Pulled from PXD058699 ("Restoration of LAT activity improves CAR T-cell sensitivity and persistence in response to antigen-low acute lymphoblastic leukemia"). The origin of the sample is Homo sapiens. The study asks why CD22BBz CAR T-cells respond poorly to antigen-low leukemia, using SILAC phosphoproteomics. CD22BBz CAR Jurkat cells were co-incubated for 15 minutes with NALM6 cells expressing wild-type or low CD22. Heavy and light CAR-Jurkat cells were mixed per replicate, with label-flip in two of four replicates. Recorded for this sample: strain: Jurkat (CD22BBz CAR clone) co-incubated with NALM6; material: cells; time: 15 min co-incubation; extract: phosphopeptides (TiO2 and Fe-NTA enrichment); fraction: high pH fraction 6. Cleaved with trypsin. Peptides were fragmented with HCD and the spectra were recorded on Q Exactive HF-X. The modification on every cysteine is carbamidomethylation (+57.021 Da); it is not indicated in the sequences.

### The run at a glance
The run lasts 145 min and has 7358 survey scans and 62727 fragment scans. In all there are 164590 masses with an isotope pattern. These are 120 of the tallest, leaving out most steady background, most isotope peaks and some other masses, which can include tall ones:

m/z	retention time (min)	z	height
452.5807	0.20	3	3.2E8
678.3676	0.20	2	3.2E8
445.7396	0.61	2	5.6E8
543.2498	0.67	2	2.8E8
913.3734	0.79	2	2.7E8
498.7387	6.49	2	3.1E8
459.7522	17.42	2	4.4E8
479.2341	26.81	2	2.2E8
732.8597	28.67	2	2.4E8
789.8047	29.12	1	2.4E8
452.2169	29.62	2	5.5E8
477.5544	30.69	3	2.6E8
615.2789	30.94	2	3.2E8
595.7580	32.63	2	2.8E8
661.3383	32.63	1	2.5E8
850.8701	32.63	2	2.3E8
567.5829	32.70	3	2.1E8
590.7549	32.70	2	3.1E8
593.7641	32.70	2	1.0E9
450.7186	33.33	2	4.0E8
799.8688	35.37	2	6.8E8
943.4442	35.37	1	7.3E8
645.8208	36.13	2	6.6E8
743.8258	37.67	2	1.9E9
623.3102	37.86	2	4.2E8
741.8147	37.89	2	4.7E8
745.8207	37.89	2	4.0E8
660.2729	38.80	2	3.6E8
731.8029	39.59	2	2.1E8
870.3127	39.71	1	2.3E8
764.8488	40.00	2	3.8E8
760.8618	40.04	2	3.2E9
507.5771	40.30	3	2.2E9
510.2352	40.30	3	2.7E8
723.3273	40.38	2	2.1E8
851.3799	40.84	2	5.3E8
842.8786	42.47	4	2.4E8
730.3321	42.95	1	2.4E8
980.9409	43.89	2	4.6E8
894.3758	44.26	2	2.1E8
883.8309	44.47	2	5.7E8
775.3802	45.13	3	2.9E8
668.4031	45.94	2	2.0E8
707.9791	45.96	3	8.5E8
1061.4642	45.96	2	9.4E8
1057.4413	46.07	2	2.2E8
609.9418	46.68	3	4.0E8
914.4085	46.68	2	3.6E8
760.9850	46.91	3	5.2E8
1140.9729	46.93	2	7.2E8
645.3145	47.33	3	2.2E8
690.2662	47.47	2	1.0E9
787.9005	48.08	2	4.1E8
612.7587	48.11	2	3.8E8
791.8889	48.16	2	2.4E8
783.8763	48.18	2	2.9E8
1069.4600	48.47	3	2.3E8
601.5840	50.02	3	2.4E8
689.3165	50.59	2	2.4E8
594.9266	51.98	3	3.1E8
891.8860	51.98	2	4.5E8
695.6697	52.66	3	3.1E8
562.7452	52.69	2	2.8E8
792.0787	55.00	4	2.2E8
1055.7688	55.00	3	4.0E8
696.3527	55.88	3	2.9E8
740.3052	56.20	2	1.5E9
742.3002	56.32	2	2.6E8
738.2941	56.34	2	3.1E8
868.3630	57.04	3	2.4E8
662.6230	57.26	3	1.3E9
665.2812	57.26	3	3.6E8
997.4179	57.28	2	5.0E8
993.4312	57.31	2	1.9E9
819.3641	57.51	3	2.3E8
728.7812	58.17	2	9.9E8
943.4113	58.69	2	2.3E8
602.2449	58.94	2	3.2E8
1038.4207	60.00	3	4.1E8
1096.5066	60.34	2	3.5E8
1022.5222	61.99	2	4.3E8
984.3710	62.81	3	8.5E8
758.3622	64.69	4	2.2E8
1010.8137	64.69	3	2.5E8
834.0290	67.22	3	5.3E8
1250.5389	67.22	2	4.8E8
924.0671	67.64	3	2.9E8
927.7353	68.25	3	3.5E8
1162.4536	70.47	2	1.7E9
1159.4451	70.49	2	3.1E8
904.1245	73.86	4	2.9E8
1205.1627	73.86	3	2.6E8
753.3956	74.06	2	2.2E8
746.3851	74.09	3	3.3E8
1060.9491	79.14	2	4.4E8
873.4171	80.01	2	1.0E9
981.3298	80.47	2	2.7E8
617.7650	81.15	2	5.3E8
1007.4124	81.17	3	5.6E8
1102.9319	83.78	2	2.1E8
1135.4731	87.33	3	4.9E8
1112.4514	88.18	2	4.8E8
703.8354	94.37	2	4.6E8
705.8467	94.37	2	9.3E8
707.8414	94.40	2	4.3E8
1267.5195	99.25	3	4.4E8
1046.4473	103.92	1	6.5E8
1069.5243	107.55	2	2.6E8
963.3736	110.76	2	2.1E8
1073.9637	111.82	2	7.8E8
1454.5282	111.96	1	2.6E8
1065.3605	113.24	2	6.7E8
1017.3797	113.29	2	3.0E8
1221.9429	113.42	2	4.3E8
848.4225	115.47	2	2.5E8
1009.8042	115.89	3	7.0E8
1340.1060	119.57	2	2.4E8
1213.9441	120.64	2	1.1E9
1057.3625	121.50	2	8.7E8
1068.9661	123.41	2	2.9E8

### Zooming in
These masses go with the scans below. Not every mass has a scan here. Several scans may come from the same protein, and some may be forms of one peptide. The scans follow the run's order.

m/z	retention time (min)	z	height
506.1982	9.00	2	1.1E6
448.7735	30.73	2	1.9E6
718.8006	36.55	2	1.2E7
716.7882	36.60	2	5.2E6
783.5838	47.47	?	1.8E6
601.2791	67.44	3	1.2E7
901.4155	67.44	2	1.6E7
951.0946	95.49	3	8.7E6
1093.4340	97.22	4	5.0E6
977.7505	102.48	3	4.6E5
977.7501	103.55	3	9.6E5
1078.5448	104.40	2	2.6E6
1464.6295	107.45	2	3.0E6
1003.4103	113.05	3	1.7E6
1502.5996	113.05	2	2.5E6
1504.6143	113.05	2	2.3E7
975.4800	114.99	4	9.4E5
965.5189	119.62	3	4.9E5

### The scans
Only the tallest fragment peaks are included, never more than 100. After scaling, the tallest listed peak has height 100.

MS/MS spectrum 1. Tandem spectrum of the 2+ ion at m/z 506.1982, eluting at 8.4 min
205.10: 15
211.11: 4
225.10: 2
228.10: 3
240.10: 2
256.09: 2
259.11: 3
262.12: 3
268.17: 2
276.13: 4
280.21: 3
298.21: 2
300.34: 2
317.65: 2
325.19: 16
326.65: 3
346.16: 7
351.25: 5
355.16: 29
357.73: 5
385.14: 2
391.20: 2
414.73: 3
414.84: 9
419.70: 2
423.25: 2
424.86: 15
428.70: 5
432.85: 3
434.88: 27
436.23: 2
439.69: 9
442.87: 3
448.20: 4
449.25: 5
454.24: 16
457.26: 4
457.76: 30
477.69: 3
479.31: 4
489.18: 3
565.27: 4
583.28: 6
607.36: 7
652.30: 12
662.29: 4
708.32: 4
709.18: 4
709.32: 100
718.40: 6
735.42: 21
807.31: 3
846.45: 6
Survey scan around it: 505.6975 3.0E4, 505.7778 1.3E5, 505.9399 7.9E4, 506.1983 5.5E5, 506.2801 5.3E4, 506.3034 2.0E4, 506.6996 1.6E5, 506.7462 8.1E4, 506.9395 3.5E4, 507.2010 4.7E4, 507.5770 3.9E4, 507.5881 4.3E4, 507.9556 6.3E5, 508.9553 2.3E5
Sequences that fit:
- GFGS[Phospho]EEGSR[Label:13C(6)] (prob. 0.99)
Source protein: RNA-binding protein 8A (RBM8A, Q9Y5S9)
Peak identities: 268.17 is y2 | 325.19 is y3 | 454.24 is y4 | 583.28 is y5 | 807.31 is y7 | 477.69 is y8 2+ | 205.10 is b2 | 262.12 is b3 | 436.23 is y4-H2O | 565.27 is y5-H2O | 652.30 is y6-H3PO4 | 326.65 is y6-H3PO4 2+ | 709.32 is y7-H3PO4 | 355.16 is y7-H3PO4 2+ | 428.70 is y8-H3PO4 2+

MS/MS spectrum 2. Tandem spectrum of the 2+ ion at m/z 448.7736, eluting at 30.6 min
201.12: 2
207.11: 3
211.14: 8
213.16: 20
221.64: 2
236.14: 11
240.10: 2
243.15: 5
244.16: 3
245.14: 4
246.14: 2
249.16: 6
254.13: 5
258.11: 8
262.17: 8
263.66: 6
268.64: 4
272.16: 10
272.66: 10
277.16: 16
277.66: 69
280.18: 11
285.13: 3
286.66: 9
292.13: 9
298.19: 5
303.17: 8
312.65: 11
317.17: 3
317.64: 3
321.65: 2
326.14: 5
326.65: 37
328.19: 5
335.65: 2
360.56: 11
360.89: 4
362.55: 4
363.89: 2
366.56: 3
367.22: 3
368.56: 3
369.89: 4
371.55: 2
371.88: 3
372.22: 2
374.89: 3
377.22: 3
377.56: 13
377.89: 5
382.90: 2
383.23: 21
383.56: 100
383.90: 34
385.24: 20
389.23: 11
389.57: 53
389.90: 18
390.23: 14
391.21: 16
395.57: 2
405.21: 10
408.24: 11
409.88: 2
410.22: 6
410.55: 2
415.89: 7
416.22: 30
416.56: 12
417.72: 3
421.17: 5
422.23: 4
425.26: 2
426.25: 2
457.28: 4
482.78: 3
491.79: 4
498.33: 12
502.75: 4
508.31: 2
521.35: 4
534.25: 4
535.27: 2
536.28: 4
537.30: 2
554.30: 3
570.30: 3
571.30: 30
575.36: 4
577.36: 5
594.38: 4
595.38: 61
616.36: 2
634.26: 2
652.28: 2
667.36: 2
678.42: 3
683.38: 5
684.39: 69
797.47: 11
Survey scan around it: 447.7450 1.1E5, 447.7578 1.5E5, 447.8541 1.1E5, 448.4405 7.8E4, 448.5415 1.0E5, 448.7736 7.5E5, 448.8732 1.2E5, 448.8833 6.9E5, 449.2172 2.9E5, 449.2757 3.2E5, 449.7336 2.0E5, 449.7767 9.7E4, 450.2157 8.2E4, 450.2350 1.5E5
Sequences that fit:
- VIIYQEK[Label:2H(4)] (prob. 0.99)
Source protein: Poly(U)-binding-splicing factor PUF60 (PUF60, Q9UHX1)
Peak identities: 280.18 is y2 | 408.24 is y3 | 571.30 is y4 | 684.39 is y5 | 797.47 is y6 | 213.16 is b2 | 262.17 is y2-H2O | 390.23 is y3-H2O | 391.21 is y3-NH3 | 667.36 is y5-NH3

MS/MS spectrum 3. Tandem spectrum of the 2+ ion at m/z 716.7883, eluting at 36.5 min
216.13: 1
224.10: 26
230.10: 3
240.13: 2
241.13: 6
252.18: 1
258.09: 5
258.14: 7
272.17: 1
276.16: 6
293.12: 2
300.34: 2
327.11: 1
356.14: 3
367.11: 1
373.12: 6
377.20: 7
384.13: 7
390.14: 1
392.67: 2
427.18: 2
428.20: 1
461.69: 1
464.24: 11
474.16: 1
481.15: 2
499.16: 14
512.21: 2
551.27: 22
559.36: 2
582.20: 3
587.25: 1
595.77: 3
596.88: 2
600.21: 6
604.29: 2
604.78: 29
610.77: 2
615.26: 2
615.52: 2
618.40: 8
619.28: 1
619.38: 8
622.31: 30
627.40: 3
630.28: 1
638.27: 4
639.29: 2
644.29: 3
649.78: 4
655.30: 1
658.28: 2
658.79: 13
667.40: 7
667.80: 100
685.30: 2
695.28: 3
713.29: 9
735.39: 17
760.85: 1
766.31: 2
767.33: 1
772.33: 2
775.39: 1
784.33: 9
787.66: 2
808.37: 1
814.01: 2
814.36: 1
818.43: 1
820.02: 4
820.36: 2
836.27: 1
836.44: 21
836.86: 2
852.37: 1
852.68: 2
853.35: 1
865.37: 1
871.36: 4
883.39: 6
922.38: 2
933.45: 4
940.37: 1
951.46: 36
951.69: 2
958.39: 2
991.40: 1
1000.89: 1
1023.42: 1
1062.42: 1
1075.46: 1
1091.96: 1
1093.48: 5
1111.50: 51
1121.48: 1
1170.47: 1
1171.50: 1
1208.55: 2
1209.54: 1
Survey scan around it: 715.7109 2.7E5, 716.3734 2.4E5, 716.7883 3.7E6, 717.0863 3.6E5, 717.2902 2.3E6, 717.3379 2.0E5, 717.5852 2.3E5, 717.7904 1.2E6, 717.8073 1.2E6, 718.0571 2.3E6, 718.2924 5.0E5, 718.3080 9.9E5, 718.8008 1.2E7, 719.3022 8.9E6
Sequences that fit:
- GS[Phospho]PCDTLASSTEK (prob. 0.99)
Source protein: Nuclear receptor coactivator 1 (NCOA1, Q15788)
Peak identities: 276.16 is y2 | 377.20 is y3 | 464.24 is y4 | 551.27 is y5 | 622.31 is y6 | 735.39 is y7 | 836.44 is y8 | 951.46 is y9 | 1111.50 is y10 | 1208.55 is y11 | 604.78 is y11 2+ | 258.14 is y2-H2O | 604.29 is y6-H2O | 818.43 is y8-H2O | 933.45 is y9-H2O | 1093.48 is y10-H2O | 595.77 is y11-H2O 2+ | 639.29 is y12-H3PO4 2+ | 224.10 is b3-H3PO4 | 384.13 is b4-H3PO4 | 499.16 is b5-H3PO4 | 600.21 is b6-H3PO4 | 713.29 is b7-H3PO4 | 784.33 is b8-H3PO4 | 871.36 is b9-H3PO4 | 958.39 is b10-H3PO4 | 667.80 is parent-H3PO4 2+ | 230.10 is internal PC-CO | 258.09 is internal PC | 373.12 is internal PCD | 587.25 is internal PCDTL | 658.28 is internal PCDTLA

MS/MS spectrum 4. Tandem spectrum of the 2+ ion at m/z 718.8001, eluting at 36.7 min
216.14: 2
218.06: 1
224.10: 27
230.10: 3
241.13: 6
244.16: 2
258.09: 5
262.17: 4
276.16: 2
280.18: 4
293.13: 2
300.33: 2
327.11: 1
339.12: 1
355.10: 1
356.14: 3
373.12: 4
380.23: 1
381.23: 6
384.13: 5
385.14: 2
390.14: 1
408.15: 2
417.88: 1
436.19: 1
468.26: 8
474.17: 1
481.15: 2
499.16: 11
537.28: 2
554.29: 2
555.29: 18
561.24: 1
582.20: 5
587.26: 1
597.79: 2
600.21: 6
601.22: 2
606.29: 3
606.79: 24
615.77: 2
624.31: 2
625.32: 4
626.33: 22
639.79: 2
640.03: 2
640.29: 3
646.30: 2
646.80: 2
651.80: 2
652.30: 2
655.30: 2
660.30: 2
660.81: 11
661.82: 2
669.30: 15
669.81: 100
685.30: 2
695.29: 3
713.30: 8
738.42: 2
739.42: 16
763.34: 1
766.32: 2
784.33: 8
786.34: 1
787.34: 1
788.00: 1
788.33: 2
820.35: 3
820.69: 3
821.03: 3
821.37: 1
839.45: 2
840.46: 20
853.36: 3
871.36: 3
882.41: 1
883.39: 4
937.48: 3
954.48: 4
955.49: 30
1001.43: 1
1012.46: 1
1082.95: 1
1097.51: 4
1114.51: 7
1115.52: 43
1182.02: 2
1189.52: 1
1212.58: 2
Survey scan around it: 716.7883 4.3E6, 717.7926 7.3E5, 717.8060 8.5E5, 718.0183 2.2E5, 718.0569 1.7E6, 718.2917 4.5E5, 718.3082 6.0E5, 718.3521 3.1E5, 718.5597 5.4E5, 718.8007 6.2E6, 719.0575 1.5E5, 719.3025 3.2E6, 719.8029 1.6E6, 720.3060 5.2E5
Compared with scan 3, the neutral mass is about 4.02 Da heavier. Moved by the same mass: that scan's y2 to 280.18, y3 to 381.23, y4 to 468.26, y5 to 555.29, y6 to 626.33.
Sequences that fit:
- GS[Phospho]PCDTLASSTEK[Label:2H(4)] (prob. 0.99)
Source protein: Nuclear receptor coactivator 1 (NCOA1, Q15788)
Peak identities: 280.18 is y2 | 381.23 is y3 | 468.26 is y4 | 555.29 is y5 | 626.33 is y6 | 739.42 is y7 | 840.46 is y8 | 955.49 is y9 | 1115.52 is y10 | 1212.58 is y11 | 606.79 is y11 2+ | 262.17 is y2-H2O | 537.28 is y5-H2O | 937.48 is y9-H2O | 1097.51 is y10-H2O | 597.79 is y11-H2O 2+ | 224.10 is b3-H3PO4 | 384.13 is b4-H3PO4 | 499.16 is b5-H3PO4 | 600.21 is b6-H3PO4 | 713.30 is b7-H3PO4 | 784.33 is b8-H3PO4 | 871.36 is b9-H3PO4 | 669.81 is parent-H3PO4 2+ | 230.10 is internal PC-CO | 258.09 is internal PC | 373.12 is internal PCD | 474.17 is internal PCDT

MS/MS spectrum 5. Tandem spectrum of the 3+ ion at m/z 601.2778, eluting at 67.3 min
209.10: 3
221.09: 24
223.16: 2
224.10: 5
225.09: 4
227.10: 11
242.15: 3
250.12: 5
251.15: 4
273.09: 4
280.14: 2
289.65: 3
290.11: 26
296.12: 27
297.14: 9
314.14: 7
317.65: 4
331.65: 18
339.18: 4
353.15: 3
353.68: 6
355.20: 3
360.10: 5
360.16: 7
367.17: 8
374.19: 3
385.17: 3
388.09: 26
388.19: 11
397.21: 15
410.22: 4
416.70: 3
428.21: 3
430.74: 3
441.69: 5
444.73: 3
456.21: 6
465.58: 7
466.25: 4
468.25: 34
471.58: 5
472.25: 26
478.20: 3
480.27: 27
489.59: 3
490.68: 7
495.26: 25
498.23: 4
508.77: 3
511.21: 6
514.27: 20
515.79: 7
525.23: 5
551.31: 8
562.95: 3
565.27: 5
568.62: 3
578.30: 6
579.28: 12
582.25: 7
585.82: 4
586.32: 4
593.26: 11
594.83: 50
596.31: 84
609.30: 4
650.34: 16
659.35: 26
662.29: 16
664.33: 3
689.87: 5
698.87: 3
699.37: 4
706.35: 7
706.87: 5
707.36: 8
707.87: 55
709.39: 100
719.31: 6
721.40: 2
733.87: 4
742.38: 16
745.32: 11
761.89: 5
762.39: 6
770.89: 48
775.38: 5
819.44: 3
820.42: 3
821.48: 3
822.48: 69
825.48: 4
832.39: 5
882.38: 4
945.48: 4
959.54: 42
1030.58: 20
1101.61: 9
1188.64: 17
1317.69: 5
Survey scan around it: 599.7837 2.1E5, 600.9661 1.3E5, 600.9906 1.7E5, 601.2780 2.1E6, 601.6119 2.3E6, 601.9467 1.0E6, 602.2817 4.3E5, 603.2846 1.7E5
Sequences that fit:
- YGS[Phospho]PESAAHLIQASER[Label:13C(6)] (prob. 0.99)
Source protein: E3 ubiquitin-protein ligase LNX (LNX1, Q8TBB1)
Peak identities: 397.21 is y3 | 468.25 is y4 | 596.31 is y5 | 709.39 is y6 | 355.20 is y6 2+ | 822.48 is y7 | 959.54 is y8 | 480.27 is y8 2+ | 1030.58 is y9 | 515.79 is y9 2+ | 1101.61 is y10 | 551.31 is y10 2+ | 1188.64 is y11 | 594.83 is y11 2+ | 1317.69 is y12 | 659.35 is y12 2+ | 707.87 is y13 2+ | 472.25 is y13 3+ | 221.09 is b2 | 388.09 is b3 | 490.68 is b9 2+ | 578.30 is y5-H2O | 579.28 is y5-NH3 | 289.65 is y5-H2O 2+ | 585.82 is y11-H2O 2+ | 586.32 is y11-NH3 2+ | 650.34 is y12-H2O 2+ | 698.87 is y13-H2O 2+ | 699.37 is y13-NH3 2+ | 742.38 is y14-H3PO4 2+ | 770.89 is y15-H3PO4 2+ | 290.11 is b3-H3PO4 | 745.32 is b8-H3PO4 | 882.38 is b9-H3PO4 | 441.69 is b9-H3PO4 2+ | 498.23 is b10-H3PO4 2+ | 360.10 is a3 | 568.62 is parent-H3PO4 3+ | 209.10 is internal AH | 223.16 is internal HL-CO | 227.10 is internal PE | 242.15 is internal IQ | 251.15 is internal HL | 280.14 is internal AAH | 296.12 is internal PES-H2O | 314.14 is internal PES | 367.17 is internal SAAH | 385.17 is internal PESA | 456.21 is internal PESAA

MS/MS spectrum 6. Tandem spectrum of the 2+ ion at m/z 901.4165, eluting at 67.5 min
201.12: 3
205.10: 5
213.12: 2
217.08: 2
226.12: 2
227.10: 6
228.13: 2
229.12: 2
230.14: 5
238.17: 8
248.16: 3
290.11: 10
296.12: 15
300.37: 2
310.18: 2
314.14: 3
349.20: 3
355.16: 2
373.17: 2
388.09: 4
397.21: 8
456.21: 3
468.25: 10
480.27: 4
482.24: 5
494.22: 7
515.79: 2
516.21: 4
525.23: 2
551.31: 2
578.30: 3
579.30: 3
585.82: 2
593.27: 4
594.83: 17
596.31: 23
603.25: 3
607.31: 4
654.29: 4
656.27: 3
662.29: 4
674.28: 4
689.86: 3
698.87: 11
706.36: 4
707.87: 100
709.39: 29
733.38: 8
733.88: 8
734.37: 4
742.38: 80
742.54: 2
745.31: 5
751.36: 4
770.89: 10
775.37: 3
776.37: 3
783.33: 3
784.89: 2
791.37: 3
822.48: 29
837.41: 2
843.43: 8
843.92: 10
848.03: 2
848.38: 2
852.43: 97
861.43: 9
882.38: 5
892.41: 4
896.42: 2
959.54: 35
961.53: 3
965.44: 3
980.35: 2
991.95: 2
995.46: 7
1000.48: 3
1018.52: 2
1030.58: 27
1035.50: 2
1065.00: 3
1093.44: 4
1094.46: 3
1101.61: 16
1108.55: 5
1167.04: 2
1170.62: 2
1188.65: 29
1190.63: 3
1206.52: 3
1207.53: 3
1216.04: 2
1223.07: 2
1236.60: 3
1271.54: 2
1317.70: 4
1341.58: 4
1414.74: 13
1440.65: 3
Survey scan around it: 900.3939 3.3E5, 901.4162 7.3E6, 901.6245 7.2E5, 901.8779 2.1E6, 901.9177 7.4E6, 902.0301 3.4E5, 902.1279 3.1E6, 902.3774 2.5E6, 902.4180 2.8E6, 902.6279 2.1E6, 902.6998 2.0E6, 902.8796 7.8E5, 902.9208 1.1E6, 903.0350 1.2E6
The same neutral mass as scan 5, in a different charge state and at about the same time. Shared peaks include scan 5's y9, y9 2+, y10, y10 2+, y11, y11 2+, y12 and y13 2+.
Sequences that fit:
- YGS[Phospho]PESAAHLIQASER[Label:13C(6)] (prob. 0.99)
Source protein: E3 ubiquitin-protein ligase LNX (LNX1, Q8TBB1)
Peak identities: 310.18 is y2 | 397.21 is y3 | 468.25 is y4 | 596.31 is y5 | 709.39 is y6 | 822.48 is y7 | 959.54 is y8 | 480.27 is y8 2+ | 1030.58 is y9 | 515.79 is y9 2+ | 1101.61 is y10 | 551.31 is y10 2+ | 1188.65 is y11 | 594.83 is y11 2+ | 1317.70 is y12 | 1414.74 is y13 | 707.87 is y13 2+ | 791.37 is y14 2+ | 388.09 is b3 | 980.35 is b9 | 1093.44 is b10 | 1206.52 is b11 | 578.30 is y5-H2O | 1170.62 is y11-H2O | 585.82 is y11-H2O 2+ | 698.87 is y13-H2O 2+ | 742.38 is y14-H3PO4 2+ | 770.89 is y15-H3PO4 2+ | 290.11 is b3-H3PO4 | 516.21 is b5-H3PO4 | 603.25 is b6-H3PO4 | 674.28 is b7-H3PO4 | 745.31 is b8-H3PO4 | 882.38 is b9-H3PO4 | 995.46 is b10-H3PO4 | 1108.55 is b11-H3PO4 | 1236.60 is b12-H3PO4 | 852.43 is parent-H3PO4 2+ | 892.41 is parent-H2O 2+ | 217.08 is internal ES | 227.10 is internal PE | 296.12 is internal PES-H2O | 314.14 is internal PES | 456.21 is internal PESAA | 593.27 is internal PESAAH | 1207.53 is b11 isotope

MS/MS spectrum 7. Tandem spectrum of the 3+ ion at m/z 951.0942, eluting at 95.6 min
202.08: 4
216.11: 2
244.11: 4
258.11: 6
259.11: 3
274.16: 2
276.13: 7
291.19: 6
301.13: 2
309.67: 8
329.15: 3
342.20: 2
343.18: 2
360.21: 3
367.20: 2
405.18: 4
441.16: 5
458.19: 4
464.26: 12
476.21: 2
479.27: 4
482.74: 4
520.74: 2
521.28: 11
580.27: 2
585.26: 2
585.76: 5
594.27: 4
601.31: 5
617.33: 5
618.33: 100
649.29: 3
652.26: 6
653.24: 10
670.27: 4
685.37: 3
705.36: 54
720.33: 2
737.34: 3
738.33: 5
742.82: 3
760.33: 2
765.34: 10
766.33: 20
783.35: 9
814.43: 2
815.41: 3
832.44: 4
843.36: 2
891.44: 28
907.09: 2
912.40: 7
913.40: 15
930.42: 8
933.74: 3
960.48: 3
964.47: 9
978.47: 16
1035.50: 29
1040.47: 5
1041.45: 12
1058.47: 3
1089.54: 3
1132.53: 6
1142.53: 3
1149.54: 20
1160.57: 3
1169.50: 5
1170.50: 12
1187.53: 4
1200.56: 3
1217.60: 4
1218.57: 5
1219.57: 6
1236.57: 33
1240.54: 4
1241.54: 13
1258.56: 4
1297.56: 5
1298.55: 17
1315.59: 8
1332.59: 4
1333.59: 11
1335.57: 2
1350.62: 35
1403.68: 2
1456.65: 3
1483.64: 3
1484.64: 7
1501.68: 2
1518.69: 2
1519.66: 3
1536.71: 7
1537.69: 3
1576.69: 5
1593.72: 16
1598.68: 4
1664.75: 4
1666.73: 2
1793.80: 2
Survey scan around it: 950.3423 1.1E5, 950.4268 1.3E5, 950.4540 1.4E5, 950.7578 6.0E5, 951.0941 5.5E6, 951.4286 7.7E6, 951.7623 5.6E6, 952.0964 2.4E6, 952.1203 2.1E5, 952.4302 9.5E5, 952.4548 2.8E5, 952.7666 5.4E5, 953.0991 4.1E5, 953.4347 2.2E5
Sequences that fit:
- QR[Label:13C(6)]S[Phospho]PDIFQEAGWNSNGSWSPGPGER[Label:13C(6)] (prob. 0.99)
Source protein: E3 ubiquitin-protein ligase LNX (LNX1, Q8TBB1)
Peak identities: 367.20 is y3 | 464.26 is y4 | 521.28 is y5 | 618.33 is y6 | 309.67 is y6 2+ | 705.36 is y7 | 891.44 is y8 | 978.47 is y9 | 1035.50 is y10 | 1149.54 is y11 | 1236.57 is y12 | 1350.62 is y13 | 1593.72 is y15 | 1664.75 is y16 | 1793.80 is y17 | 291.19 is b2 | 458.19 is b3 | 670.27 is b5 | 783.35 is b6 | 930.42 is b7 | 1058.47 is b8 | 1187.53 is b9 | 594.27 is b9 2+ | 1258.56 is b10 | 1315.59 is b11 | 601.31 is y6-NH3 | 1132.53 is y11-NH3 | 1218.57 is y12-H2O | 1333.59 is y13-NH3 | 1518.69 is y14-H2O | 1519.66 is y14-NH3 | 760.33 is y14-NH3 2+ | 1576.69 is y15-NH3 | 274.16 is b2-NH3 | 360.21 is b3-H3PO4 | 441.16 is b3-NH3 | 652.26 is b5-H2O | 653.24 is b5-NH3 | 685.37 is b6-H3PO4 | 765.34 is b6-H2O | 766.33 is b6-NH3 | 832.44 is b7-H3PO4 | 912.40 is b7-H2O | 913.40 is b7-NH3 | 1040.47 is b8-H2O | 1041.45 is b8-NH3 | 520.74 is b8-H2O 2+ | 1089.54 is b9-H3PO4 | 1169.50 is b9-H2O | 1170.50 is b9-NH3 | 585.26 is b9-H2O 2+ | 1240.54 is b10-H2O | 1241.54 is b10-NH3 | 1217.60 is b11-H3PO4 | 1297.56 is b11-H2O | 1298.55 is b11-NH3 | 649.29 is b11-H2O 2+ | 1403.68 is b12-H3PO4 | 1483.64 is b12-H2O | 1484.64 is b12-NH3 | 742.82 is b12-NH3 2+ | 1598.68 is b13-NH3 | 843.36 is b14-NH3 2+ | 202.08 is internal NS | 216.11 is internal GW-CO | 244.11 is internal GW | 258.11 is internal QE | 276.13 is internal FQ | 301.13 is internal WN | 329.15 is internal QEA | 405.18 is internal FQE | 476.21 is internal FQEA

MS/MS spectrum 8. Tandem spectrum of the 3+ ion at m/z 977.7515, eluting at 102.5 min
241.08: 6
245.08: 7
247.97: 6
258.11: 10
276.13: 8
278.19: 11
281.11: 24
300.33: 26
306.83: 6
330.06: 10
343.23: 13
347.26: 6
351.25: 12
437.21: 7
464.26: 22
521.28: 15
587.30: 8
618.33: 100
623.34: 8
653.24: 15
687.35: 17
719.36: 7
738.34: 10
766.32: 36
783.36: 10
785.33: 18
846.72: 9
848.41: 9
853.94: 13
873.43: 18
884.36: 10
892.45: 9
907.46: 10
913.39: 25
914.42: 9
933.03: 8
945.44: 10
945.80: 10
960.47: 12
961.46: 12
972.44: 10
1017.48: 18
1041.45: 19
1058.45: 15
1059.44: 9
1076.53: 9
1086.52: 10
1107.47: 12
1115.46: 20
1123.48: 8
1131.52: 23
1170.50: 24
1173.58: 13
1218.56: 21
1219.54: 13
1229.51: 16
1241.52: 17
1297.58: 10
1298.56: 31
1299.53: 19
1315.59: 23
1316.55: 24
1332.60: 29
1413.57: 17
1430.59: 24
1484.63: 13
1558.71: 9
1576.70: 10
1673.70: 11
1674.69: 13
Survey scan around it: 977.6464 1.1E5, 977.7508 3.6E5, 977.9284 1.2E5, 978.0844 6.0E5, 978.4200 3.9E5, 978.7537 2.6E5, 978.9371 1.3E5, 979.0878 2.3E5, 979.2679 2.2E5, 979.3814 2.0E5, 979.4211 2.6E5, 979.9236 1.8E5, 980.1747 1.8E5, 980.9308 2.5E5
Against scan 7, this peptide measures about 79.97 Da heavier. Recurring here: that scan's b6, b11, y4, y5 and y6. Shifted by that mass: scan 7's y7 to 785.33, y9 to 1058.45, y10 to 1115.46, y11 to 1229.51, y12 to 1316.55.
Sequences that fit:
- QR[Label:13C(6)]S[Phospho]PDIFQEAGWNSNGSWS[Phospho]PGPGER[Label:13C(6)] (prob. 0.99)
Source protein: E3 ubiquitin-protein ligase LNX (LNX1, Q8TBB1)
Peak identities: 464.26 is y4 | 521.28 is y5 | 618.33 is y6 | 785.33 is y7 | 1058.45 is y9 | 1115.46 is y10 | 1229.51 is y11 | 1316.55 is y12 | 1430.59 is y13 | 1673.70 is y15 | 783.36 is b6 | 1315.59 is b11 | 687.35 is y7-H3PO4 | 873.43 is y8-H3PO4 | 437.21 is y8-H3PO4 2+ | 960.47 is y9-H3PO4 | 1017.48 is y10-H3PO4 | 1131.52 is y11-H3PO4 | 1218.56 is y12-H3PO4 | 1299.53 is y12-NH3 | 1332.60 is y13-H3PO4 | 1413.57 is y13-NH3 | 653.24 is b5-NH3 | 766.32 is b6-NH3 | 913.39 is b7-NH3 | 1041.45 is b8-NH3 | 1170.50 is b9-NH3 | 1241.52 is b10-NH3 | 1297.58 is b11-H2O | 1298.56 is b11-NH3 | 1484.63 is b12-NH3 | 258.11 is internal QE | 1674.69 is y15 isotope

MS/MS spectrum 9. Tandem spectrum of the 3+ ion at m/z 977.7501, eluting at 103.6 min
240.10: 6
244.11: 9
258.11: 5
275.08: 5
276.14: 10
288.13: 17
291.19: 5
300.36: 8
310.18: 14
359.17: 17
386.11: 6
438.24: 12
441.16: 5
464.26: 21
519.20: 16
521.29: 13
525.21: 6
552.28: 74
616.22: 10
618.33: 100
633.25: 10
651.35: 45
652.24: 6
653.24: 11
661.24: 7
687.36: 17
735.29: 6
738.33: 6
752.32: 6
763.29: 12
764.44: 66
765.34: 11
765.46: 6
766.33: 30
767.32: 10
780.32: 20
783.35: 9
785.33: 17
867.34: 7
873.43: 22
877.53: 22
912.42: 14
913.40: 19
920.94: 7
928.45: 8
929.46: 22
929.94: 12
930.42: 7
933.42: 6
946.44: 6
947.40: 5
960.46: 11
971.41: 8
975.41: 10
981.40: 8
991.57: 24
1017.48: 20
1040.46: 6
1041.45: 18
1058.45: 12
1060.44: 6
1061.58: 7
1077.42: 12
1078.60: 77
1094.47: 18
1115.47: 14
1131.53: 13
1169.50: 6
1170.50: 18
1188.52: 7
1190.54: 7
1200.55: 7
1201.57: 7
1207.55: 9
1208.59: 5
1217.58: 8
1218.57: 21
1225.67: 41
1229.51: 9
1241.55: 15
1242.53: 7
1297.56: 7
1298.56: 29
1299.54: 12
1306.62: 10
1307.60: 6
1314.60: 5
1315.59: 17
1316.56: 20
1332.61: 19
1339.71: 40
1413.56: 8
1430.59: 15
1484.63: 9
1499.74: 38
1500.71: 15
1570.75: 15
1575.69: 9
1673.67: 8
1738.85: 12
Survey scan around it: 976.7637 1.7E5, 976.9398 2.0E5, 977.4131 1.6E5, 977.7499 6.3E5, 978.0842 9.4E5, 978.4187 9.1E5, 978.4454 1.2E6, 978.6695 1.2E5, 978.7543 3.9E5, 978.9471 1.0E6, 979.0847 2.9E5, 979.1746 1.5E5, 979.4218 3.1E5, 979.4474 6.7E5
Same precursor as scan 8. Recurring here: scan 8's y6, y7, y9, y10, y11, y12, y13 and y15.
Sequences that fit:
- QR[Label:13C(6)]S[Phospho]PDIFQEAGWNSNGSWS[Phospho]PGPGER[Label:13C(6)] (prob. 0.99)
Source protein: E3 ubiquitin-protein ligase LNX (LNX1, Q8TBB1)
Peak identities: 310.18 is y2 | 464.26 is y4 | 521.29 is y5 | 618.33 is y6 | 785.33 is y7 | 971.41 is y8 | 1058.45 is y9 | 1115.47 is y10 | 1229.51 is y11 | 1316.56 is y12 | 1430.59 is y13 | 1673.67 is y15 | 291.19 is b2 | 783.35 is b6 | 930.42 is b7 | 1315.59 is b11 | 687.36 is y7-H3PO4 | 767.32 is y7-H2O | 873.43 is y8-H3PO4 | 960.46 is y9-H3PO4 | 1017.48 is y10-H3PO4 | 1131.53 is y11-H3PO4 | 1218.57 is y12-H3PO4 | 1332.61 is y13-H3PO4 | 1413.56 is y13-NH3 | 1575.69 is y15-H3PO4 | 1188.52 is y22-H3PO4 2+ | 441.16 is b3-NH3 | 652.24 is b5-H2O | 653.24 is b5-NH3 | 765.34 is b6-H2O | 766.33 is b6-NH3 | 912.42 is b7-H2O | 913.40 is b7-NH3 | 1040.46 is b8-H2O | 1041.45 is b8-NH3 | 1169.50 is b9-H2O | 1170.50 is b9-NH3 | 1241.55 is b10-NH3 | 1217.58 is b11-H3PO4 | 1297.56 is b11-H2O | 1298.56 is b11-NH3 | 1484.63 is b12-NH3 | 240.10 is internal QE-H2O | 244.11 is internal GW | 258.11 is internal QE | 276.14 is internal FQ

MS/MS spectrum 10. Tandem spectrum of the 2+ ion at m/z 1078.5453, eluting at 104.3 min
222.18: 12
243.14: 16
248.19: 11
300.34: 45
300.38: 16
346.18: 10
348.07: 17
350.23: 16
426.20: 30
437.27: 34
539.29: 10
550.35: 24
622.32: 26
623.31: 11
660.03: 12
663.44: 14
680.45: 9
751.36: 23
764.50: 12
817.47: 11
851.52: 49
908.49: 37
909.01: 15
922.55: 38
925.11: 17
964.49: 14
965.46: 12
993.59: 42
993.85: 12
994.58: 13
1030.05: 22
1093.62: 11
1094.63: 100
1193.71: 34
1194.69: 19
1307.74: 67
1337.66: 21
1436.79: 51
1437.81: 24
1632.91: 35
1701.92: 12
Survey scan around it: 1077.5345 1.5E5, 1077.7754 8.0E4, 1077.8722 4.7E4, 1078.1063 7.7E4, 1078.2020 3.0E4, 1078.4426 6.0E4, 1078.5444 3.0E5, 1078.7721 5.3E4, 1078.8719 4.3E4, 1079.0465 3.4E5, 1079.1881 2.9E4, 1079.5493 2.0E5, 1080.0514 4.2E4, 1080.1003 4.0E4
Sequences that fit:
- LENS[Phospho]PVENVTAASTLLSQAK[Label:2H(4)] (prob. 0.99)
Source protein: N-acetyltransferase ESCO1 (ESCO1, Q5FWF5)
Peak identities: 222.18 is y2 | 350.23 is y3 | 437.27 is y4 | 550.35 is y5 | 663.44 is y6 | 764.50 is y7 | 851.52 is y8 | 922.55 is y9 | 993.59 is y10 | 1094.63 is y11 | 1193.71 is y12 | 1307.74 is y13 | 1436.79 is y14 | 1632.91 is y16 | 243.14 is b2 | 1701.92 is y17-H3PO4 | 908.49 is y18-H3PO4 2+ | 426.20 is b4-H3PO4 | 622.32 is b6-H3PO4 | 751.36 is b7-H3PO4

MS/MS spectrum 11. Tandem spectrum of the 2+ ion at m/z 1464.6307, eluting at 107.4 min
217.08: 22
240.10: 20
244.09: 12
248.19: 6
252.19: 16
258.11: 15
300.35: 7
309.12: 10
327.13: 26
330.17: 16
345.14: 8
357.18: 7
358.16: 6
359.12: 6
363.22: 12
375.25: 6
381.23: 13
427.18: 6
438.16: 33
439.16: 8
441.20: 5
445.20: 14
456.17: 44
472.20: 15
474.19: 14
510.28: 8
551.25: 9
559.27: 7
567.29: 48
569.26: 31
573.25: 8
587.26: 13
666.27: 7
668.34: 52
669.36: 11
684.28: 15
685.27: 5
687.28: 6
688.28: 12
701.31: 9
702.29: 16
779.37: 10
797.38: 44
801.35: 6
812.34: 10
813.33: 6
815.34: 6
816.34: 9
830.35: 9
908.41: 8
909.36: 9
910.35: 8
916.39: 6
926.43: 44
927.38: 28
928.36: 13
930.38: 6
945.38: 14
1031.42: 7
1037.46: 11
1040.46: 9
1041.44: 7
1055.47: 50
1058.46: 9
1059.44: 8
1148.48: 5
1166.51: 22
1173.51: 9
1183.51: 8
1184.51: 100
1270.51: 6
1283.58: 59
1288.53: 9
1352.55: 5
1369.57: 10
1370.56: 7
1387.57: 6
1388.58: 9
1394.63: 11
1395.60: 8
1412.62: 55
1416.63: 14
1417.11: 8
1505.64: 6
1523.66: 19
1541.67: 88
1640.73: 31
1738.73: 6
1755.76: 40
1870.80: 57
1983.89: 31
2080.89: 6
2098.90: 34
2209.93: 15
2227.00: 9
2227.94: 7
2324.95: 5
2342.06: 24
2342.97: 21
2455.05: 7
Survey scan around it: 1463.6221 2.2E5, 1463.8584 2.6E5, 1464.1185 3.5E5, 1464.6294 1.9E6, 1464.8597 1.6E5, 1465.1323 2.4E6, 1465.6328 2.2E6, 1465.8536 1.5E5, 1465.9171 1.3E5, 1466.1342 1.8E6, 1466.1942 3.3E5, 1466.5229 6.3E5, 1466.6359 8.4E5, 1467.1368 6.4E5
Sequences that fit:
- EQSELDQDLDDVEEVEEEETGEETK[Label:2H(4)] (prob. 0.99)
Source protein: Nucleosome assembly protein 1-like 1 (NAP1L1, P55209)
Peak identities: 252.19 is y2 | 381.23 is y3 | 510.28 is y4 | 567.29 is y5 | 668.34 is y6 | 797.38 is y7 | 926.43 is y8 | 1055.47 is y9 | 1184.51 is y10 | 1283.58 is y11 | 1412.62 is y12 | 1541.67 is y13 | 1640.73 is y14 | 1755.76 is y15 | 1870.80 is y16 | 1983.89 is y17 | 2098.90 is y18 | 2455.05 is y21 | 258.11 is b2 | 345.14 is b3 | 474.19 is b4 | 702.29 is b6 | 830.35 is b7 | 945.38 is b8 | 1058.46 is b9 | 1173.51 is b10 | 1288.53 is b11 | 363.22 is y3-H2O | 779.37 is y7-H2O | 908.41 is y8-H2O | 1037.46 is y9-H2O | 1166.51 is y10-H2O | 1394.63 is y12-H2O | 1395.60 is y12-NH3 | 1523.66 is y13-H2O | 1738.73 is y15-NH3 | 2080.89 is y18-H2O | 2209.93 is y19-NH3 | 2324.95 is y20-NH3 | 240.10 is b2-H2O | 327.13 is b3-H2O | 456.17 is b4-H2O | 569.26 is b5-H2O | 684.28 is b6-H2O | 685.27 is b6-NH3 | 812.34 is b7-H2O | 813.33 is b7-NH3 | 927.38 is b8-H2O | 928.36 is b8-NH3 | 1040.46 is b9-H2O | 1041.44 is b9-NH3 | 1270.51 is b11-H2O | 1369.57 is b12-H2O | 1370.56 is b12-NH3 | 217.08 is internal SE | 244.09 is internal DQ | 330.17 is internal SEL | 357.18 is internal LDQ | 358.16 is internal ELD | 359.12 is internal DQD | 445.20 is internal SELD | 472.20 is internal LDQD

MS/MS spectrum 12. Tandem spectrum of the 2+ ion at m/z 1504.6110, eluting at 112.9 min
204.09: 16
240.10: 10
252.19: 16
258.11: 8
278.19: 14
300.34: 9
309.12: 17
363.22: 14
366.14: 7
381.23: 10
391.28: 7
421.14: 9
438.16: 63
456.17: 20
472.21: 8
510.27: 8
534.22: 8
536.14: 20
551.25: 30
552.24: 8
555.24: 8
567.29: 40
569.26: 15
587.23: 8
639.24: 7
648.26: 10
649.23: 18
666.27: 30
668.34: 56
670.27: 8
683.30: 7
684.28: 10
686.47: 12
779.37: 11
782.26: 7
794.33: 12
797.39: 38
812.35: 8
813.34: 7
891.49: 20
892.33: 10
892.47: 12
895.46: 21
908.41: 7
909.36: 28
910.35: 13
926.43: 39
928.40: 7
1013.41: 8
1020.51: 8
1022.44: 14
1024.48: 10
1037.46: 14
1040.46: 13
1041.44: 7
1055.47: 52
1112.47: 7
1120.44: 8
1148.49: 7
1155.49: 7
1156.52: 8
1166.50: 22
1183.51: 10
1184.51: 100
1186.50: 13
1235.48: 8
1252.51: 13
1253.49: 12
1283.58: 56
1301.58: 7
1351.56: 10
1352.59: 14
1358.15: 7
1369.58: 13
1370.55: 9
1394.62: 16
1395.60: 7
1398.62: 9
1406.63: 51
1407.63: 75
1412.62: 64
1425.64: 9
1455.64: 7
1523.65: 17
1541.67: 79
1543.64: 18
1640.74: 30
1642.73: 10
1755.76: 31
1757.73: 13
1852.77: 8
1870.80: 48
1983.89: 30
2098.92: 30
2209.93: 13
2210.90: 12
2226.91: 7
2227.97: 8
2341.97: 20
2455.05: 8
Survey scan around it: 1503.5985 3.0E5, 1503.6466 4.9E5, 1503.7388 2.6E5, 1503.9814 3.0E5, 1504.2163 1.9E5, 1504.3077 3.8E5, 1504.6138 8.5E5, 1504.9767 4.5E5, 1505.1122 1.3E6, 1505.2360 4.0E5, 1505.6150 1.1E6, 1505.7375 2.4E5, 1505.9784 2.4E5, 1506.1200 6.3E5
Against scan 11, this peptide measures about 79.96 Da heavier. The peaks in common include scan 11's y12, y13, y14, y15, y16, y17, y18 and y21. Moved by the same mass: that scan's b6 to 782.26.
Sequences that fit:
- EQS[Phospho]ELDQDLDDVEEVEEEETGEETK[Label:2H(4)] (prob. 0.99)
Source protein: Nucleosome assembly protein 1-like 1 (NAP1L1, P55209)
Peak identities: 252.19 is y2 | 381.23 is y3 | 510.27 is y4 | 567.29 is y5 | 668.34 is y6 | 797.39 is y7 | 926.43 is y8 | 1055.47 is y9 | 1184.51 is y10 | 1283.58 is y11 | 1412.62 is y12 | 1541.67 is y13 | 1640.74 is y14 | 1755.76 is y15 | 1870.80 is y16 | 1983.89 is y17 | 2098.92 is y18 | 2341.97 is y20 | 2455.05 is y21 | 258.11 is b2 | 782.26 is b6 | 363.22 is y3-H2O | 779.37 is y7-H2O | 908.41 is y8-H2O | 1037.46 is y9-H2O | 1166.50 is y10-H2O | 1394.62 is y12-H2O | 1395.60 is y12-NH3 | 1523.65 is y13-H2O | 1852.77 is y16-H2O | 1041.44 is y18-NH3 2+ | 2209.93 is y19-NH3 | 240.10 is b2-H2O | 456.17 is b4-H3PO4 | 536.14 is b4-H2O | 569.26 is b5-H3PO4 | 649.23 is b5-H2O | 684.28 is b6-H3PO4 | 812.35 is b7-H3PO4 | 1040.46 is b9-H3PO4 | 1155.49 is b10-H3PO4 | 1369.58 is b12-H3PO4 | 1455.64 is parent-H3PO4 2+ | 472.21 is internal LDQD

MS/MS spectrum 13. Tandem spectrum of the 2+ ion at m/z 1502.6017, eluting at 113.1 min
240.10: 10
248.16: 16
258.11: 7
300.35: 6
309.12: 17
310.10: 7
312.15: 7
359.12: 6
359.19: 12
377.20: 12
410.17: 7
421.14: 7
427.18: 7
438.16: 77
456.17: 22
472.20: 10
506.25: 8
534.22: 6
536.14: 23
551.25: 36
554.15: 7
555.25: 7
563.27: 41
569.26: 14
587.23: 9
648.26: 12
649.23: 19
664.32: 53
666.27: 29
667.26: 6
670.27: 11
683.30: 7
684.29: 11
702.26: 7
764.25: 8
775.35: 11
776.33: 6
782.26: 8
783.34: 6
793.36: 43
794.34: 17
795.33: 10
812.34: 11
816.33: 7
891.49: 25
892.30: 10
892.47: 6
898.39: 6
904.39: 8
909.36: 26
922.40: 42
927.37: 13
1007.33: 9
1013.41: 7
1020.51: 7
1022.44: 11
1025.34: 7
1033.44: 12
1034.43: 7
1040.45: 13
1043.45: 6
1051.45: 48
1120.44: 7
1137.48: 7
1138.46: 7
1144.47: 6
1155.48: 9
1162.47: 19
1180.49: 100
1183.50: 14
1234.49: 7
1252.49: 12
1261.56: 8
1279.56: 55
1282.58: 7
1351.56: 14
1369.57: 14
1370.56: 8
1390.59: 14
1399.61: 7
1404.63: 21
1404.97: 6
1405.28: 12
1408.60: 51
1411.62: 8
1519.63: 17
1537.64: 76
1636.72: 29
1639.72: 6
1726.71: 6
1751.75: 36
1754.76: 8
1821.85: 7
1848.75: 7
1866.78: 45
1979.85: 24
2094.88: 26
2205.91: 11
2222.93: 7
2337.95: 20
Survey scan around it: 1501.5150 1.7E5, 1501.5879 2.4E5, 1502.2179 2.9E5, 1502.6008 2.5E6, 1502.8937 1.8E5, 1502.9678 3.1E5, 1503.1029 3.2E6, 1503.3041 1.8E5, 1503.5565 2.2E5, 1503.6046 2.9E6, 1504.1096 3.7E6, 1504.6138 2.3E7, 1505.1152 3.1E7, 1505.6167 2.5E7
Compared with scan 12, the neutral mass is about 4.02 Da lighter. Shared peaks include that scan's b2 and b6. Moved by the same mass: that scan's y2 to 248.16, y3 to 377.20, y4 to 506.25, y5 to 563.27, y6 to 664.32.
Sequences that fit:
- EQS[Phospho]ELDQDLDDVEEVEEEETGEETK (prob. 0.99)
Source protein: Nucleosome assembly protein 1-like 1 (NAP1L1, P55209)
Peak identities: 248.16 is y2 | 377.20 is y3 | 506.25 is y4 | 563.27 is y5 | 664.32 is y6 | 793.36 is y7 | 922.40 is y8 | 1051.45 is y9 | 1180.49 is y10 | 1279.56 is y11 | 1408.60 is y12 | 1537.64 is y13 | 1636.72 is y14 | 1751.75 is y15 | 1866.78 is y16 | 1979.85 is y17 | 2094.88 is y18 | 2222.93 is y19 | 2337.95 is y20 | 258.11 is b2 | 554.15 is b4 | 782.26 is b6 | 1025.34 is b8 | 359.19 is y3-H2O | 775.35 is y7-H2O | 776.33 is y7-NH3 | 904.39 is y8-H2O | 1033.44 is y9-H2O | 1034.43 is y9-NH3 | 1162.47 is y10-H2O | 1390.59 is y12-H2O | 1519.63 is y13-H2O | 1848.75 is y16-H2O | 2205.91 is y19-NH3 | 240.10 is b2-H2O | 456.17 is b4-H3PO4 | 536.14 is b4-H2O | 569.26 is b5-H3PO4 | 649.23 is b5-H2O | 684.29 is b6-H3PO4 | 764.25 is b6-H2O | 812.34 is b7-H3PO4 | 927.37 is b8-H3PO4 | 1007.33 is b8-H2O | 1040.45 is b9-H3PO4 | 1155.48 is b10-H3PO4 | 1369.57 is b12-H3PO4 | 359.12 is internal DQD | 472.20 is internal LDQD

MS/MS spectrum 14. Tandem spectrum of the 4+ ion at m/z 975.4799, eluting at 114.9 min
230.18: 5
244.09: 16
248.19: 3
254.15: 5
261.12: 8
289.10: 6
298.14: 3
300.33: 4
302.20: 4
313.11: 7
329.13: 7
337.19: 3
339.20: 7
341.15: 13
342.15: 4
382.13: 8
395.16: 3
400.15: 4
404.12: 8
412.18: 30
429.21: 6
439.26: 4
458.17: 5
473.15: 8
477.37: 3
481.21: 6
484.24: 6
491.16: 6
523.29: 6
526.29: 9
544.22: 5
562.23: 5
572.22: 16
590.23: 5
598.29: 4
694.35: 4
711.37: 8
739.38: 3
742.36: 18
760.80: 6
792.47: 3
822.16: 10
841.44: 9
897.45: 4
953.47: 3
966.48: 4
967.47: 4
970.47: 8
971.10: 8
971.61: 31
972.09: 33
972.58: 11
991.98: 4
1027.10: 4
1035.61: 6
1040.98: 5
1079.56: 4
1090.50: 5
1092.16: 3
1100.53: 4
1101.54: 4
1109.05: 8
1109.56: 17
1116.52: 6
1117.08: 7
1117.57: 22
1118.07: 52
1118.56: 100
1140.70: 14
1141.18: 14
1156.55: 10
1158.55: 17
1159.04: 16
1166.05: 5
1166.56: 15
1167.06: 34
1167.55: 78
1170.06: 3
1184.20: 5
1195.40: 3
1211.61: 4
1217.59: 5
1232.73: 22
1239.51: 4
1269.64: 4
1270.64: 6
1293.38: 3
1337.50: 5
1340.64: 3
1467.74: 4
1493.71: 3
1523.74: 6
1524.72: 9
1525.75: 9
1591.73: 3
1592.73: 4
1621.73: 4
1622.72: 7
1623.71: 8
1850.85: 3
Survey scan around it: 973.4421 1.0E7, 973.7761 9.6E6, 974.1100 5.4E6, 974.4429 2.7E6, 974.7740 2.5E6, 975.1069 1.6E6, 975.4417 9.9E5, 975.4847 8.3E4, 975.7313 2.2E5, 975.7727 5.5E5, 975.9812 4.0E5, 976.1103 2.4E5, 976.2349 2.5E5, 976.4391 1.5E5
Sequences that fit:
- LLEDS[Phospho]DS[Phospho]EDEAAPSPLQPALR[Label:13C(6)]PNPTAILDEAPK[Label:2H(4)]PK[Label:2H(4)] (prob. 0.85)
Source protein: Splicing factor YJU2 (YJU2, Q9BW85)
Peak identities: 248.19 is y2 | 477.37 is y4 | 792.47 is y7 | 1035.61 is y19 2+ | 1092.16 is y20 2+ | 1140.70 is y21 2+ | 760.80 is y21 3+ | 1184.20 is y22 2+ | 1232.73 is y23 2+ | 822.16 is y23 3+ | 1293.38 is b10 | 230.18 is y2-H2O | 1027.10 is y19-NH3 2+ | 1195.40 is b10-H3PO4 | 1337.50 is b12-H3PO4

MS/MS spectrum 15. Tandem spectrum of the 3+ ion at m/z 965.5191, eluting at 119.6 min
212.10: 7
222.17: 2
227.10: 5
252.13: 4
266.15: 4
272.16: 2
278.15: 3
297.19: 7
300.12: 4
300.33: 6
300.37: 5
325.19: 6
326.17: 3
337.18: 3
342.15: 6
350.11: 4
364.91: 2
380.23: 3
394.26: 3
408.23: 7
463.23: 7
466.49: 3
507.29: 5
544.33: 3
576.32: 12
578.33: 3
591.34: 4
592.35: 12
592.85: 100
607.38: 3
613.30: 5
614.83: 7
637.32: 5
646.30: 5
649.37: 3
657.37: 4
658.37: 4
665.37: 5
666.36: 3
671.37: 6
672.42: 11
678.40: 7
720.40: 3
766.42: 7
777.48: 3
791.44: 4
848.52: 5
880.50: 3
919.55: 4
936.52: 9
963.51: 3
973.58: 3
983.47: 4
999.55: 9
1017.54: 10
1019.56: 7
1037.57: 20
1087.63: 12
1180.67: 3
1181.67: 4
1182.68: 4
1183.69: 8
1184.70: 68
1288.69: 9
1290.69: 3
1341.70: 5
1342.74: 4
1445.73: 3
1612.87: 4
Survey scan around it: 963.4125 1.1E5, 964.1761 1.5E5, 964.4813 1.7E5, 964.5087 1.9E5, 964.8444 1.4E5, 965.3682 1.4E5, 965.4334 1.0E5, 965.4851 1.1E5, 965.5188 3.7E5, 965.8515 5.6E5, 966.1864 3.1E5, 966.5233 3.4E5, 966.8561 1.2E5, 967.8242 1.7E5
Sequences that fit:
- AVTPPM[Oxidation]PLLTPAT[Phospho]PGGLPPAAAVAAAAATAK[Label:2H(4)] (prob. 0.90)
Source protein: Poly(U)-binding-splicing factor PUF60 (PUF60, Q9UHX1)
Peak identities: 222.17 is y2 | 394.26 is y4 | 607.38 is y7 | 678.40 is y8 | 777.48 is y9 | 848.52 is y10 | 919.55 is y11 | 1087.63 is y13 | 544.33 is y13 2+ | 1184.70 is y14 | 592.85 is y14 2+ | 272.16 is b3 | 613.30 is b6 | 936.52 is b9 | 1037.57 is b10 | 380.23 is y9-H2O 2+ | 880.50 is y21-H3PO4 2+ | 973.58 is b10-CH4SO | 1019.56 is b10-H2O | 1288.69 is b13-H3PO4 | 1612.87 is b17-H3PO4 | 212.10 is internal PGG | 266.15 is internal PPA | 325.19 is internal PGGL | 342.15 is internal PPM[Oxidation] | 350.11 is internal PAT[Phospho] | 408.23 is internal PPAAA | 507.29 is internal PPAAAV | 665.37 is internal PPM[Oxidation]PLL

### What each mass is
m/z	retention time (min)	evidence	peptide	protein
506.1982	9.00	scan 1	GFGS[Phospho]EEGSR[Label:13C(6)]	RBM8A
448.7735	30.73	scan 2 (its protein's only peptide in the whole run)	VIIYQEK[Label:2H(4)]	PUF60 (rests on one peptide)
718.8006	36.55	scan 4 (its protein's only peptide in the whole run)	GS[Phospho]PCDTLASSTEK[Label:2H(4)]	NCOA1 (rests on one peptide)
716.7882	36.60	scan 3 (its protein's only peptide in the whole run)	GS[Phospho]PCDTLASSTEK	NCOA1 (rests on one peptide)
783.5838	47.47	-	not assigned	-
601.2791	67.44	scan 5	YGS[Phospho]PESAAHLIQASER[Label:13C(6)]	LNX1
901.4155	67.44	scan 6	YGS[Phospho]PESAAHLIQASER[Label:13C(6)]	LNX1
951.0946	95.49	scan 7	QR[Label:13C(6)]S[Phospho]PDIFQEAGWNSNGSWSPGPGER[Label:13C(6)]	LNX1
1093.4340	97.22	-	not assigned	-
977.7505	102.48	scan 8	QR[Label:13C(6)]S[Phospho]PDIFQEAGWNSNGSWS[Phospho]PGPGER[Label:13C(6)]	LNX1
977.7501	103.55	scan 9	QR[Label:13C(6)]S[Phospho]PDIFQEAGWNSNGSWS[Phospho]PGPGER[Label:13C(6)]	LNX1
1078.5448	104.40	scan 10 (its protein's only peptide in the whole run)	LENS[Phospho]PVENVTAASTLLSQAK[Label:2H(4)]	ESCO1 (rests on one peptide)
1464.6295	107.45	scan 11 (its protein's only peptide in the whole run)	EQSELDQDLDDVEEVEEEETGEETK[Label:2H(4)]	NAP1L1 (rests on one peptide)
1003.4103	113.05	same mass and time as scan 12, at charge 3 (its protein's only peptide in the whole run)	EQS[Phospho]ELDQDLDDVEEVEEEETGEETK[Label:2H(4)]	NAP1L1 (rests on one peptide)
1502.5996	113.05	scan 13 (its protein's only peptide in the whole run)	EQS[Phospho]ELDQDLDDVEEVEEEETGEETK	NAP1L1 (rests on one peptide)
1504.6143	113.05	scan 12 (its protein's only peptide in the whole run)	EQS[Phospho]ELDQDLDDVEEVEEEETGEETK[Label:2H(4)]	NAP1L1 (rests on one peptide)
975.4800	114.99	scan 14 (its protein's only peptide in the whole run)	LLEDS[Phospho]DS[Phospho]EDEAAPSPLQPALR[Label:13C(6)]PNPTAILDEAPK[Label:2H(4)]PK[Label:2H(4)]	YJU2 (rests on one peptide)
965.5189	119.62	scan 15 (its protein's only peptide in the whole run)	AVTPPM[Oxidation]PLLTPAT[Phospho]PGGLPPAAAVAAAAATAK[Label:2H(4)]	PUF60 (rests on one peptide)

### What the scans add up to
- Scans 2 and 15: 2 peptides of Poly(U)-binding-splicing factor PUF60 (PUF60, Q9UHX1). These scans cover residues 302-332 and 496-502 of its 559 residues.
- Scans 5, 6, 7, 8 and 9: 2 peptides of E3 ubiquitin-protein ligase LNX (LNX1, Q8TBB1). These scans cover residues 439-454 and 466-490 of its 728 residues.